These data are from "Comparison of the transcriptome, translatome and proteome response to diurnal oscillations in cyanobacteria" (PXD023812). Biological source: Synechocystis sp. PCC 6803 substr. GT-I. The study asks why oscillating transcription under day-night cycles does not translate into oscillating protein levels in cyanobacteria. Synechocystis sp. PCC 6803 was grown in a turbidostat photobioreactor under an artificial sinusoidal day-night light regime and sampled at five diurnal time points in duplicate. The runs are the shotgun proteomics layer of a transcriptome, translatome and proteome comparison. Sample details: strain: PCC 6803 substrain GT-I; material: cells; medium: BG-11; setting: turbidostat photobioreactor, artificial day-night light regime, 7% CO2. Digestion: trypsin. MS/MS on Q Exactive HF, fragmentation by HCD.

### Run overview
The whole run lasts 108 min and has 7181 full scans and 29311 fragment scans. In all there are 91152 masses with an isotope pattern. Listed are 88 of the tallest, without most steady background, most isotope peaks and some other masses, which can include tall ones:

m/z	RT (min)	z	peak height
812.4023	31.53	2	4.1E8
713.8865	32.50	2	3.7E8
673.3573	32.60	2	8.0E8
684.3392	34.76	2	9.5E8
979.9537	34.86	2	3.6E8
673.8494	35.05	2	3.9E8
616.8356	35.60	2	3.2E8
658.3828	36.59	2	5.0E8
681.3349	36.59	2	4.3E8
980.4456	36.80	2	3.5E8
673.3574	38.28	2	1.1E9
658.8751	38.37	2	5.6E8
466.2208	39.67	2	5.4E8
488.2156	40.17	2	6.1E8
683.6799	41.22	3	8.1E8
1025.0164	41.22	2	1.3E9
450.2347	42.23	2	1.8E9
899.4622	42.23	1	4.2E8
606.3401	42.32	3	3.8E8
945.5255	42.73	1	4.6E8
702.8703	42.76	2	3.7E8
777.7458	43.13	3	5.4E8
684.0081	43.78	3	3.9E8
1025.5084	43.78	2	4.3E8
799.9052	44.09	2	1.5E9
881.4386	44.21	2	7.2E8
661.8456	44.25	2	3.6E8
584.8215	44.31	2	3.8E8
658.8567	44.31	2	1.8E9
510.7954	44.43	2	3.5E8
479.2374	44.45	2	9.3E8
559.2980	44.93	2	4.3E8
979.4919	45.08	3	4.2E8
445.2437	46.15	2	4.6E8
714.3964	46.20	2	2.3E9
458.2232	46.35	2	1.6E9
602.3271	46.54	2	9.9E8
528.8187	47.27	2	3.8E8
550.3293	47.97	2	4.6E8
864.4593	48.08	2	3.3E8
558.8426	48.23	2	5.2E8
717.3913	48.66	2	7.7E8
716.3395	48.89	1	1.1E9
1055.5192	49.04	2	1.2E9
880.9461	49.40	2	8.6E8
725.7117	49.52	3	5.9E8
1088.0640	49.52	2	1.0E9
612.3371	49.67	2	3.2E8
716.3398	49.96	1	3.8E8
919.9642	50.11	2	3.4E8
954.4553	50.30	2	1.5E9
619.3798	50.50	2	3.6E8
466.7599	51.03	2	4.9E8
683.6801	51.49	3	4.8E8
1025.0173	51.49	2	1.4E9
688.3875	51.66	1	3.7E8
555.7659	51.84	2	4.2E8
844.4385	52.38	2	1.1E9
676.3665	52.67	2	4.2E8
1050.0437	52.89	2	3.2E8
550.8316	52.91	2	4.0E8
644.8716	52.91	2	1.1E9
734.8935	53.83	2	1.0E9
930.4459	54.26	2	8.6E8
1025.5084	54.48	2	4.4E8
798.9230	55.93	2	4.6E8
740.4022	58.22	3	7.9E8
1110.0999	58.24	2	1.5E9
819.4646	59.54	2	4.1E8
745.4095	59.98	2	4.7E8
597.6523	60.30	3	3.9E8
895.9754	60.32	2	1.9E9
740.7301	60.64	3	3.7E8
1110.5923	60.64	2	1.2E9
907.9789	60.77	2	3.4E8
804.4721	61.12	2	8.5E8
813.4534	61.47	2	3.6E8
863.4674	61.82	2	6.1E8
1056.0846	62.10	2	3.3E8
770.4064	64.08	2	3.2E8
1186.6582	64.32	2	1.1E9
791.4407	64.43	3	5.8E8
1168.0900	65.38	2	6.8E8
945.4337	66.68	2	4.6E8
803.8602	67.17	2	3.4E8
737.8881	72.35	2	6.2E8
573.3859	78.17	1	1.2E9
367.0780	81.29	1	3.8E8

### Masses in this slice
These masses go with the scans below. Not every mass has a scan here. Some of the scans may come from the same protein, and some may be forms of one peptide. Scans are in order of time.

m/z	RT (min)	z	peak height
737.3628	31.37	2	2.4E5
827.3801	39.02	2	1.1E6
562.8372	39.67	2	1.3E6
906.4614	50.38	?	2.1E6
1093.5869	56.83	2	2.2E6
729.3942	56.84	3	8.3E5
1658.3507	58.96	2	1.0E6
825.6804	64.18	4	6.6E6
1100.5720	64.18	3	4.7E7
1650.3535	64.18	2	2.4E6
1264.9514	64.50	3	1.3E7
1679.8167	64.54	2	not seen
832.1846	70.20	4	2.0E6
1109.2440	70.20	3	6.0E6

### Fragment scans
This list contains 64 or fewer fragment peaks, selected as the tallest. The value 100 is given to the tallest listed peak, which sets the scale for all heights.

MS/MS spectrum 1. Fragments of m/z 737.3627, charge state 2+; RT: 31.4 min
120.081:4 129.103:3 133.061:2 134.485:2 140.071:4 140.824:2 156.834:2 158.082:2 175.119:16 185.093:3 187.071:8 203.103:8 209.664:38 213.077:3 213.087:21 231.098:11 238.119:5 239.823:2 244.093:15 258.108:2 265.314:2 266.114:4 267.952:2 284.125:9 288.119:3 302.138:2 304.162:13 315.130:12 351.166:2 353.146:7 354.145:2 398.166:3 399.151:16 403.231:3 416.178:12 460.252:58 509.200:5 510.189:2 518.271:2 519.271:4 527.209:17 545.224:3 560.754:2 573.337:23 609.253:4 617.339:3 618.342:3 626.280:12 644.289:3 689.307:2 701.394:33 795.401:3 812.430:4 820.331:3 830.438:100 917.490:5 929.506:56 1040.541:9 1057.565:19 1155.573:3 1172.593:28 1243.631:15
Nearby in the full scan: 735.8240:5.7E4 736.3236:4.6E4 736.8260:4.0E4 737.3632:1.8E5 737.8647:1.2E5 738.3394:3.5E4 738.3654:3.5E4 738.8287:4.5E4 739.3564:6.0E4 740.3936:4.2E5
Peak assignments: 175.119: y1+; 304.162: y2+; 403.231: y3+; 460.252: y4+; 573.337: y5+; 701.394: y6+; 830.438: y7+; 929.506: y8+; 1057.565: y9+; 1172.593: y10+; 1243.631: y11+; 231.098: b2+; 302.138: b3+; 545.224: b5+; 644.289: b6+; 812.430: y7-H2O+; 1040.541: y9-NH3+; 1155.573: y10-NH3+; 213.087: b2-H2O+; 284.125: b3-H2O+; 399.151: b4-H2O+; 527.209: b5-H2O+; 626.280: b6-H2O+; 203.103: a2+; 187.071: AD internal; 244.093: DQ internal; 258.108: EQ internal; 288.119: TAD internal; 315.130: ADQ internal; 416.178: TADQ internal
Proposed sequence: ETADQVEQIGVER [99%]

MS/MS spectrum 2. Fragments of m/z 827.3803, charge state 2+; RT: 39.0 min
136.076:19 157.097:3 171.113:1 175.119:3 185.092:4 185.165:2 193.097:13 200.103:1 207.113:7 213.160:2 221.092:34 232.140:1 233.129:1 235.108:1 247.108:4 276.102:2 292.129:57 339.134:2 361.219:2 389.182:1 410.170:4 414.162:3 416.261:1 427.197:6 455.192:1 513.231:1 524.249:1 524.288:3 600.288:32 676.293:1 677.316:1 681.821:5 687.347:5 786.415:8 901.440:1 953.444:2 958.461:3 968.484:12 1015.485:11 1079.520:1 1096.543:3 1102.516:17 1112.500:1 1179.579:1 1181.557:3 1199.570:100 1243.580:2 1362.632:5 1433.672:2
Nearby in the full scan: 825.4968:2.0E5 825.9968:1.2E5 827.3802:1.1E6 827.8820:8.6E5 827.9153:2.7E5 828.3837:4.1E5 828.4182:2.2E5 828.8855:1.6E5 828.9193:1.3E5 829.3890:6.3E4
Peak assignments: 175.119: y1+; 361.219: y3+; 524.288: y4+; 687.347: y5+; 786.415: y6+; 901.440: y7+; 958.461: y8+; 1015.485: y9+; 1102.516: y10+; 1199.570: y11+; 600.288: y11++; 1362.632: y12+; 681.821: y12++; 1433.672: y13+; 221.092: b2+; 292.129: b3+; 455.192: b4+; 1181.557: y11-H2O+; 193.097: a2+; 427.197: a4+; 157.097: PS-CO internal; 185.092: PS internal; 207.113: YA-CO internal; 235.108: YA internal; 414.162: PSGGD internal; 513.231: VYYS internal; 136.076: immonium Y
Proposed sequence: GYAYPSGGDVYYSVR [99%]

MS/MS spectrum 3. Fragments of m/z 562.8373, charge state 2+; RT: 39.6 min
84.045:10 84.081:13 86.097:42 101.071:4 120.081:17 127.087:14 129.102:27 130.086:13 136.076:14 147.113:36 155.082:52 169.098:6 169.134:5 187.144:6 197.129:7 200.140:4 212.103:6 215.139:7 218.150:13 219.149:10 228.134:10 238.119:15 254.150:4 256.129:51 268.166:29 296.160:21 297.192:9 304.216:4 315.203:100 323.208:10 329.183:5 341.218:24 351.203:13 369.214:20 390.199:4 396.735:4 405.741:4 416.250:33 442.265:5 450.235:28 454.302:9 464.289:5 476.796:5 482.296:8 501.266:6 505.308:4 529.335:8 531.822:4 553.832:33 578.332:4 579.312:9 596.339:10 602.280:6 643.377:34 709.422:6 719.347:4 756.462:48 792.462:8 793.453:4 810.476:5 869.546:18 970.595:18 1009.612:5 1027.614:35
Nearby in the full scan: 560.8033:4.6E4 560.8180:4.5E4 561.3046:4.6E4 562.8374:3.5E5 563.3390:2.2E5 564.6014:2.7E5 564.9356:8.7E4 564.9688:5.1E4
Peak assignments: 147.113: y1+; 218.150: y2+; 315.203: y3+; 416.250: y4+; 529.335: y5+; 643.377: y6+; 756.462: y7+; 869.546: y8+; 970.595: y9+; 1027.614: y10+; 155.082: b2+; 256.129: b3+; 369.214: b4+; 482.296: b5+; 596.339: b6+; 709.422: b7+; 810.476: b8+; 129.102: y1-H2O+; 130.086: y1-NH3+; 200.140: y2-H2O+; 297.192: y3-H2O+; 476.796: y9-H2O++; 1009.612: y10-H2O+; 505.308: y10-H2O++; 238.119: b3-H2O+; 351.203: b4-H2O+; 464.289: b5-H2O+; 578.332: b6-H2O+; 579.312: b6-NH3+; 792.462: b8-H2O+; 127.087: a2+; 228.134: a3+; 341.218: a4+; 454.302: a5+; 553.832: p-H2O++; 169.098: PA internal; 187.144: TL-CO internal; 197.129: TL-H2O internal; 215.139: TL internal; 329.183: NIT internal; 442.265: TLLN internal; 84.081: immonium K-NH3; 86.097: immonium L/I
Proposed sequence: PGTLLNITPAK [99%]

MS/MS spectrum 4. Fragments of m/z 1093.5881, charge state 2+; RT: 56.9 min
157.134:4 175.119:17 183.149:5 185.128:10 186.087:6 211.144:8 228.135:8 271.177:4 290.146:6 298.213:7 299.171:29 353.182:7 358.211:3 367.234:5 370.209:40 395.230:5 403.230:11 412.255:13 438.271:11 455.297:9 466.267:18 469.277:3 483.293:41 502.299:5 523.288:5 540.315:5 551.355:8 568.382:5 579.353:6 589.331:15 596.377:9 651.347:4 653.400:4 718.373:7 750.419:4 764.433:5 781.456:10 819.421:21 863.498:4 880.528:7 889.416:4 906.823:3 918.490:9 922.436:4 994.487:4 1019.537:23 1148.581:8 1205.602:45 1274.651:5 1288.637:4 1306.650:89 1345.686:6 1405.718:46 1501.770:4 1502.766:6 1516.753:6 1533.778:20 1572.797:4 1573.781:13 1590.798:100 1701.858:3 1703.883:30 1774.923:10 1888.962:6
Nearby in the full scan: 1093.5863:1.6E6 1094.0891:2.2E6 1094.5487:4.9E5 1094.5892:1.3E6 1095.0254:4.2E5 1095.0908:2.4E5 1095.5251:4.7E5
Peak assignments: 175.119: y1+; 290.146: y2+; 403.230: y3+; 502.299: y4+; 589.331: y5+; 718.373: y6+; 819.421: y7+; 918.490: y8+; 1019.537: y9+; 1148.581: y10+; 1205.602: y11+; 1306.650: y12+; 1405.718: y13+; 1533.778: y14+; 1590.798: y15+; 1703.883: y16+; 1774.923: y17+; 1888.962: y18+; 185.128: b2+; 298.213: b3+; 412.255: b4+; 483.293: b5+; 596.377: b6+; 653.400: b7+; 781.456: b8+; 880.528: b9+; 1288.637: y12-H2O+; 1516.753: y14-NH3+; 1572.797: y15-H2O+; 1573.781: y15-NH3+; 395.230: b4-NH3+; 466.267: b5-NH3+; 579.353: b6-NH3+; 764.433: b8-NH3+; 863.498: b9-NH3+; 157.134: a2+; 455.297: a5+; 568.382: a6+; 186.087: NA internal; 228.135: IN internal; 299.171: AIN internal; 370.209: AINA internal
Proposed sequence: LAINALGQVTGETVTESVLDR [99%]

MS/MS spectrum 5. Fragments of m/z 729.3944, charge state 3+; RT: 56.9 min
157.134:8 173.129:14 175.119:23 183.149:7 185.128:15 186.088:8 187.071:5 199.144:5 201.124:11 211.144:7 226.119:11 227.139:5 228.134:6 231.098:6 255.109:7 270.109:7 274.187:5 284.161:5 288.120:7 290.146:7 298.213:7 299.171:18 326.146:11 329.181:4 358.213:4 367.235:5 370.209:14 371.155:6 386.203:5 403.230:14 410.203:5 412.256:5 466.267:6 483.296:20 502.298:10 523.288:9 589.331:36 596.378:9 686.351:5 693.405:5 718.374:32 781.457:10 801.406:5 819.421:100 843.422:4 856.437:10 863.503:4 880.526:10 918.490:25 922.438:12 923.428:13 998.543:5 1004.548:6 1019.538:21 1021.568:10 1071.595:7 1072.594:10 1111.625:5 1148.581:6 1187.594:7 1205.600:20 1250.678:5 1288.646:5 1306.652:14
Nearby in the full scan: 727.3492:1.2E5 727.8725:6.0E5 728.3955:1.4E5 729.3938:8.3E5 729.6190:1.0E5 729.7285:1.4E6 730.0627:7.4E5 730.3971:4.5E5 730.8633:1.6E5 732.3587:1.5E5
Same neutral mass as scan 4, in a different charge state and at about the same time. Shared peaks include scan 4's y5+, y6+, y7+, y8+, y9+, y10+, y11+ and y12+.
Peak assignments: 175.119: y1+; 290.146: y2+; 403.230: y3+; 502.298: y4+; 589.331: y5+; 718.374: y6+; 819.421: y7+; 918.490: y8+; 1019.538: y9+; 1148.581: y10+; 1205.600: y11+; 1306.652: y12+; 185.128: b2+; 298.213: b3+; 412.256: b4+; 483.296: b5+; 596.378: b6+; 781.457: b8+; 880.526: b9+; 386.203: y3-NH3+; 801.406: y7-H2O+; 1187.594: y11-H2O+; 1288.646: y12-H2O+; 466.267: b5-NH3+; 863.503: b9-NH3+; 1021.568: b11-NH3+; 1250.678: b13-H2O+; 157.134: a2+; 173.129: VT-CO internal; 186.088: NA internal; 187.071: GE internal; 201.124: VT internal; 228.134: IN internal; 231.098: ET internal; 270.109: TGE-H2O internal; 288.120: TGE internal; 299.171: AIN internal; 329.181: QVT internal; 370.209: AINA internal
Proposed sequence: LAINALGQVTGETVTESVLDR [99%]

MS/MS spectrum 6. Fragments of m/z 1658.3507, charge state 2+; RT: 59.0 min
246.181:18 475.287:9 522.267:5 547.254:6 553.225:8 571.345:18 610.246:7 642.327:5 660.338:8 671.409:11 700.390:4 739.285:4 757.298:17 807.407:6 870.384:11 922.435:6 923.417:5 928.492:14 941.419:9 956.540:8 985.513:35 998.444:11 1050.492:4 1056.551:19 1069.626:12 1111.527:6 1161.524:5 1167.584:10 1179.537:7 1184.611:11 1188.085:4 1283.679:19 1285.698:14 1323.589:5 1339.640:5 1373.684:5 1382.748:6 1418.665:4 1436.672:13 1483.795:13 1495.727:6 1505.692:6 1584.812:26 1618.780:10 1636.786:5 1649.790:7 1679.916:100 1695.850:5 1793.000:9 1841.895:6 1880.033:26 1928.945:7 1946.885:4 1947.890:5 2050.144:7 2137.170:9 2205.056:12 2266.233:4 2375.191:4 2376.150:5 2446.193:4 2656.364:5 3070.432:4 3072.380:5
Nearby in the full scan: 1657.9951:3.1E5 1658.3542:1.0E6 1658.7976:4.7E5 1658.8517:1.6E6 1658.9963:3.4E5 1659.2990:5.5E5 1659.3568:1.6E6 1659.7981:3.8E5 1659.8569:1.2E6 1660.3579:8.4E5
Peak assignments: 246.181: y2+; 475.287: y4+; 671.409: y6+; 928.492: y8+; 985.513: y9+; 1056.551: y10+; 1184.611: y11+; 1283.679: y12+; 1382.748: y13+; 1483.795: y14+; 1679.916: y16+; 1793.000: y17+; 1880.033: y18+; 2050.144: y20+; 2137.170: y21+; 2656.364: y25+; 547.254: b5+; 660.338: b6+; 807.407: b7+; 922.435: b8+; 1050.492: b9+; 1179.537: b10+; 1323.589: b12+; 1436.672: b13+; 1636.786: b15+; 1167.584: y11-NH3+; 642.327: b6-H2O+; 1161.524: b10-H2O+; 1418.665: b13-H2O+; 1505.692: b14-H2O+; 1618.780: b15-H2O+
Proposed sequence: LGM(ox)TQIFDQESGISIPVTVVQAGPC(cam)PVTQVK [99%]

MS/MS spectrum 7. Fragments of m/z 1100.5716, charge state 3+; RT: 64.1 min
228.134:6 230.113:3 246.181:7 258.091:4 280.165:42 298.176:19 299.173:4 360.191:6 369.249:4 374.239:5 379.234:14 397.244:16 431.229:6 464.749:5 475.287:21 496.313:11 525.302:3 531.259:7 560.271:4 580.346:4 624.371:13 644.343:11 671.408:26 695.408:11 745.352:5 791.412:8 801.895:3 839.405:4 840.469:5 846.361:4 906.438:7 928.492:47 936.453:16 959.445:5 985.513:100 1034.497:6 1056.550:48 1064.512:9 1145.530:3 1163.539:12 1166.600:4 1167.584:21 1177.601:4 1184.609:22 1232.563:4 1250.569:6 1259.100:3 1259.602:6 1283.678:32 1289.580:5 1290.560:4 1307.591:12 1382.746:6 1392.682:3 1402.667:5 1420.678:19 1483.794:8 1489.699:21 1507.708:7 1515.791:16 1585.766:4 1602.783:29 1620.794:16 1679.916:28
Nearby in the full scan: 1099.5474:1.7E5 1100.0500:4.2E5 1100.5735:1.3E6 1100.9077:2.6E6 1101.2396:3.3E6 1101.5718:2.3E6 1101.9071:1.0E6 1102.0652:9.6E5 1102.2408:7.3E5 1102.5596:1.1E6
Compared with scan 6, this peptide measures about 15.99 Da lighter. Recurring here: that scan's y8+, y9+, y10+, y11+, y12+, y13+, y14+ and y16+. Moved by the same mass: scan 6's b5+ to 531.259, b6+ to 644.343, b7+ to 791.412, b8+ to 906.438, b9+ to 1034.497.
Peak assignments: 246.181: y2+; 374.239: y3+; 475.287: y4+; 671.408: y6+; 928.492: y8+; 464.749: y8++; 985.513: y9+; 1056.550: y10+; 1184.609: y11+; 1283.678: y12+; 1382.746: y13+; 1483.794: y14+; 1679.916: y16+; 531.259: b5+; 644.343: b6+; 791.412: b7+; 906.438: b8+; 1034.497: b9+; 1163.539: b10+; 1250.569: b11+; 1307.591: b12+; 1420.678: b13+; 1507.708: b14+; 1620.794: b15+; 1166.600: y11-H2O+; 1167.584: y11-NH3+; 1145.530: b10-H2O+; 1232.563: b11-H2O+; 1289.580: b12-H2O+; 1290.560: b12-NH3+; 1402.667: b13-H2O+; 1489.699: b14-H2O+; 1602.783: b15-H2O+; 1392.682: a13+; 228.134: VQ internal; 230.113: TQ internal; 258.091: PC(cam) internal; 280.165: SIP-H2O internal; 298.176: SIP internal; 299.173: VQA internal; 397.244: SIPV internal; 496.313: PVTVV internal; 525.302: PVTQV internal; 624.371: PVTVVQ internal
Proposed sequence: LGMTQIFDQESGISIPVTVVQAGPC(cam)PVTQVK [99%]

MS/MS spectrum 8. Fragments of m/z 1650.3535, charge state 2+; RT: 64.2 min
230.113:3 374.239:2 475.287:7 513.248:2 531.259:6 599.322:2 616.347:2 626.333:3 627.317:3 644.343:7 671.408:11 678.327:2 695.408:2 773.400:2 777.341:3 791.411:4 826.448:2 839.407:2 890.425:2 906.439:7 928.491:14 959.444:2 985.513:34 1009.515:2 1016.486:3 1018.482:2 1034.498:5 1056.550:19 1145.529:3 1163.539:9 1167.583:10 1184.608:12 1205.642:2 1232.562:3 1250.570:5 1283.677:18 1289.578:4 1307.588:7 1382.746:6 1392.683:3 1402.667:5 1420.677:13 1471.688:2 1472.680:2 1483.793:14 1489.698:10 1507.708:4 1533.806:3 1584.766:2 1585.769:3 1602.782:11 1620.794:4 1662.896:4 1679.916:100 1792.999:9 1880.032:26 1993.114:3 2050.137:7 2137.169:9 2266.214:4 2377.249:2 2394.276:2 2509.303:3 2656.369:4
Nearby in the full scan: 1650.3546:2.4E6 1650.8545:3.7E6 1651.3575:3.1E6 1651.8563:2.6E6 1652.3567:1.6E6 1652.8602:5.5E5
The same neutral mass as scan 7, in a different charge state and at about the same time. Shared peaks include that scan's y8+, y9+, y10+, y11+, y12+, y13+, y14+ and y16+.
Peak assignments: 374.239: y3+; 475.287: y4+; 671.408: y6+; 928.491: y8+; 985.513: y9+; 1056.550: y10+; 1184.608: y11+; 1283.677: y12+; 1382.746: y13+; 1483.793: y14+; 1679.916: y16+; 1792.999: y17+; 1880.032: y18+; 1993.114: y19+; 2050.137: y20+; 2137.169: y21+; 2266.214: y22+; 2394.276: y23+; 2509.303: y24+; 2656.369: y25+; 531.259: b5+; 644.343: b6+; 791.411: b7+; 906.439: b8+; 1034.498: b9+; 1163.539: b10+; 1250.570: b11+; 1307.588: b12+; 1420.677: b13+; 1507.708: b14+; 1620.794: b15+; 1167.583: y11-NH3+; 1662.896: y16-NH3+; 2377.249: y23-NH3+; 513.248: b5-H2O+; 626.333: b6-H2O+; 627.317: b6-NH3+; 773.400: b7-H2O+; 1016.486: b9-H2O+; 1145.529: b10-H2O+; 1232.562: b11-H2O+; 1289.578: b12-H2O+; 1402.667: b13-H2O+; 1489.698: b14-H2O+; 1602.782: b15-H2O+; 616.347: a6+; 1392.683: a13+; 230.113: TQ internal
Proposed sequence: LGMTQIFDQESGISIPVTVVQAGPC(cam)PVTQVK [99%]

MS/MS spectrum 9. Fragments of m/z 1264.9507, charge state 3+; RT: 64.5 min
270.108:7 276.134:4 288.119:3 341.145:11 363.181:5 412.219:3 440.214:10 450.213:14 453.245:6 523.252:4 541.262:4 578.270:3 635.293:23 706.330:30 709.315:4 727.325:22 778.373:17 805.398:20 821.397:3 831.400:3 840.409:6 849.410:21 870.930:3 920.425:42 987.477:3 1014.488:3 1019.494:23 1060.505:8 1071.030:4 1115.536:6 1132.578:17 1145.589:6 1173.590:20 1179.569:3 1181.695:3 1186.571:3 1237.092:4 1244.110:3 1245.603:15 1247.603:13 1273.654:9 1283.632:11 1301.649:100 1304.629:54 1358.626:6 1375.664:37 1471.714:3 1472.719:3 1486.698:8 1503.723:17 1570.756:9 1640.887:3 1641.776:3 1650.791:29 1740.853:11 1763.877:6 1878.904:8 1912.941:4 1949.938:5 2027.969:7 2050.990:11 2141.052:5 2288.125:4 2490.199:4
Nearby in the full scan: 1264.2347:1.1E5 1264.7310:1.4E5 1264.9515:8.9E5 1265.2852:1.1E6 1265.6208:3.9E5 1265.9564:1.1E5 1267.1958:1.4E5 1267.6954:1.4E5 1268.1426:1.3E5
Peak assignments: 363.181: y3+; 450.213: y4+; 578.270: y5+; 635.293: y6+; 706.330: y7+; 805.398: y8+; 920.425: y9+; 1019.494: y10+; 1132.578: y11+; 1247.603: y12+; 1304.629: y13+; 1375.664: y14+; 1503.723: y15+; 1650.791: y16+; 1763.877: y17+; 1878.904: y18+; 1949.938: y19+; 2050.990: y20+; 2490.199: y25+; 1245.603: y25++; 1471.714: y29++; 778.373: b6+; 849.410: b7+; 1060.505: b9+; 1173.590: b10+; 1301.649: b11+; 1570.756: b14+; 1641.776: b15+; 821.397: b15++; 1740.853: b16+; 870.930: b16++; 1912.941: b18+; 2027.969: b19+; 1014.488: b19++; 2141.052: b20+; 1071.030: b20++; 2288.125: b21+; 1244.110: b23++; 1358.626: y14-NH3+; 1486.698: y15-NH3+; 1237.092: y25-NH3++; 831.400: b7-H2O+; 1283.632: b11-H2O+; 1145.589: a10+; 1273.654: a11+; 270.108: PGD internal; 276.134: FQ internal; 288.119: TDA internal; 341.145: PGDA internal; 440.214: PGDAV internal; 453.245: PNLQ internal; 541.262: PGDAVT internal
Proposed sequence: EYRLTDAPNLQPGDAVTADIFQAGDLVDVAGQSMGR via the M+2 peak [99%]

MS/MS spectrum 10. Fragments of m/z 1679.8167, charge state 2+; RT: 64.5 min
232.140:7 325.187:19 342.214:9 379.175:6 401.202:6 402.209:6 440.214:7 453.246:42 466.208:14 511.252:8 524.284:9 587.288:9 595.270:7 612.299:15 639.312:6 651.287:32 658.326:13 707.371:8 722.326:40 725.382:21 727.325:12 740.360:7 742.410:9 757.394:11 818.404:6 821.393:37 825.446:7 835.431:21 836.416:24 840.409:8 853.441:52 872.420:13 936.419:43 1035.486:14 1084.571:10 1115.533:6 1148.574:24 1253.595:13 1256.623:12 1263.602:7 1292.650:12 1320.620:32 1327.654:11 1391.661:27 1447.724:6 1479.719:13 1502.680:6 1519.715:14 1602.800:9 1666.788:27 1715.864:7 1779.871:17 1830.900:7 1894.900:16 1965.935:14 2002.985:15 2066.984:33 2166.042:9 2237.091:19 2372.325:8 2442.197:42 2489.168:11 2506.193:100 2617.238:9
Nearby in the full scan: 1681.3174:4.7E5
Peak assignments: 232.140: y2+; 379.175: y3+; 466.208: y4+; 651.287: y6+; 722.326: y7+; 821.393: y8+; 936.419: y9+; 1035.486: y10+; 1148.574: y11+; 1263.602: y12+; 1320.620: y13+; 1391.661: y14+; 1519.715: y15+; 1666.788: y16+; 1779.871: y17+; 1894.900: y18+; 1965.935: y19+; 2066.984: y20+; 2166.042: y21+; 2237.091: y22+; 2506.193: y25+; 1253.595: y25++; 1479.719: y29++; 401.202: b4+; 612.299: b6+; 725.382: b7+; 853.441: b8+; 1292.650: b13+; 402.209: y4-CH4SO+; 587.288: y6-CH4SO+; 658.326: y7-CH4SO+; 757.394: y8-CH4SO+; 872.420: y9-CH4SO+; 1084.571: y11-CH4SO+; 1256.623: y13-CH4SO+; 1327.654: y14-CH4SO+; 1502.680: y15-NH3+; 1715.864: y17-CH4SO+; 1830.900: y18-CH4SO+; 2002.985: y20-CH4SO+; 2442.197: y25-CH4SO+; 2489.168: y25-NH3+; 2617.238: y26-NH3+; 1447.724: y29-CH4SO++; 595.270: b6-NH3+; 707.371: b7-H2O+; 835.431: b8-H2O+; 836.416: b8-NH3+; 825.446: a8+; 325.187: PNL internal; 440.214: PGDAV internal; 453.246: PNLQ internal
Proposed sequence: LTDAPNLQPGDAVTADIFQAGDLVDVAGQSM(ox)GR [99%]

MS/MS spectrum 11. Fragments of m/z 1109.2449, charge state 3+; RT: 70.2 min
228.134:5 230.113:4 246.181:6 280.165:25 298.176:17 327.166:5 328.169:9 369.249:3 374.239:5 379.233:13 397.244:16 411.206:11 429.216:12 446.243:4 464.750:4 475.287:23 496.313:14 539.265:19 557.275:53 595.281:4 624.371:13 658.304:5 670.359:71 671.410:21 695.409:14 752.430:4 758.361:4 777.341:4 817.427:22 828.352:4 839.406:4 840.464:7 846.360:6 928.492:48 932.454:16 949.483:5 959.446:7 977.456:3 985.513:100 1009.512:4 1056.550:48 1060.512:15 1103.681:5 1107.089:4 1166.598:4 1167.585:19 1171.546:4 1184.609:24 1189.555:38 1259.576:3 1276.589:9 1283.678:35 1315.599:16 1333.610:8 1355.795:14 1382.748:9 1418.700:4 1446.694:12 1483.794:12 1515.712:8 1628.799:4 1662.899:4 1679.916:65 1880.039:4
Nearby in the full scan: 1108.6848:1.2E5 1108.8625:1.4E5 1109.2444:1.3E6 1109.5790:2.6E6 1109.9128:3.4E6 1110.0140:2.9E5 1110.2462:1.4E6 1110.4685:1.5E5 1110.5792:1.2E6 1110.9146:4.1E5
Relative to scan 7, this peptide measures about 26.02 Da heavier. Recurring here: scan 7's y8++, y9+, y10+, y11+, y12+, y13+, y14+ and y16+. Moved by the same mass: scan 7's b5+ to 557.275, b6+ to 670.359, b7+ to 817.427, b8+ to 932.454, b9+ to 1060.512.
Peak assignments: 246.181: y2+; 374.239: y3+; 475.287: y4+; 671.410: y6+; 928.492: y8+; 464.750: y8++; 985.513: y9+; 1056.550: y10+; 1184.609: y11+; 1283.678: y12+; 1382.748: y13+; 1483.794: y14+; 1679.916: y16+; 840.464: y16++; 1880.039: y18+; 328.169: b3+; 429.216: b4+; 557.275: b5+; 670.359: b6+; 817.427: b7+; 932.454: b8+; 1060.512: b9+; 1189.555: b10+; 1276.589: b11+; 1333.610: b12+; 1446.694: b13+; 1166.598: y11-H2O+; 1167.585: y11-NH3+; 1662.899: y16-NH3+; 411.206: b4-H2O+; 539.265: b5-H2O+; 1171.546: b10-H2O+; 1315.599: b12-H2O+; 1515.712: b14-H2O+; 1628.799: b15-H2O+; 1418.700: a13+; 228.134: VQ internal; 230.113: TQ internal; 280.165: SIP-H2O internal; 298.176: SIP internal; 397.244: SIPV internal; 496.313: PVTVV internal; 624.371: PVTVVQ internal
Proposed sequence: (+26)-LGMTQIFDQESGISIPVTVVQAGPC(cam)PVTQVK [90%]

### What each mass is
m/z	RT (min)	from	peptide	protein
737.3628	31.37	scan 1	ETADQVEQIGVER	mnmE
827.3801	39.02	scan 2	GYAYPSGGDVYYSVR	cysS
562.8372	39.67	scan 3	PGTLLNITPAK	rplC
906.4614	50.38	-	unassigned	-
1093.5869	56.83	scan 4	LAINALGQVTGETVTESVLDR	mnmE
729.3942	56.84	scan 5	LAINALGQVTGETVTESVLDR	mnmE
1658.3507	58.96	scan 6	LGM(ox)TQIFDQESGISIPVTVVQAGPC(cam)PVTQVK	rplC
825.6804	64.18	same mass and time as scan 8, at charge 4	LGMTQIFDQESGISIPVTVVQAGPC(cam)PVTQVK	rplC
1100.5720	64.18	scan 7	LGMTQIFDQESGISIPVTVVQAGPC(cam)PVTQVK	rplC
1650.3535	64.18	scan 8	LGMTQIFDQESGISIPVTVVQAGPC(cam)PVTQVK	rplC
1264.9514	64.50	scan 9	EYRLTDAPNLQPGDAVTADIFQAGDLVDVAGQSMGR via the M+2 peak	rplC
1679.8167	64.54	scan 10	LTDAPNLQPGDAVTADIFQAGDLVDVAGQSM(ox)GR	rplC
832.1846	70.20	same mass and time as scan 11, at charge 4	(+26)-LGMTQIFDQESGISIPVTVVQAGPC(cam)PVTQVK	rplC
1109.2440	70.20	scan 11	(+26)-LGMTQIFDQESGISIPVTVVQAGPC(cam)PVTQVK	rplC

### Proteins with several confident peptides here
- Scans 1, 4 and 5: 2 peptides of tRNA modification GTPase MnmE (mnmE, P73839). These scans cover residues 281-293 and 427-447 of its 456 residues.
- Scans 3, 6, 7, 8, 9, 10 and 11: 4 peptides of Large ribosomal subunit protein uL3 (rplC, P73320). These scans cover residues 10-40, 83-118 and 198-208 of its 213 residues.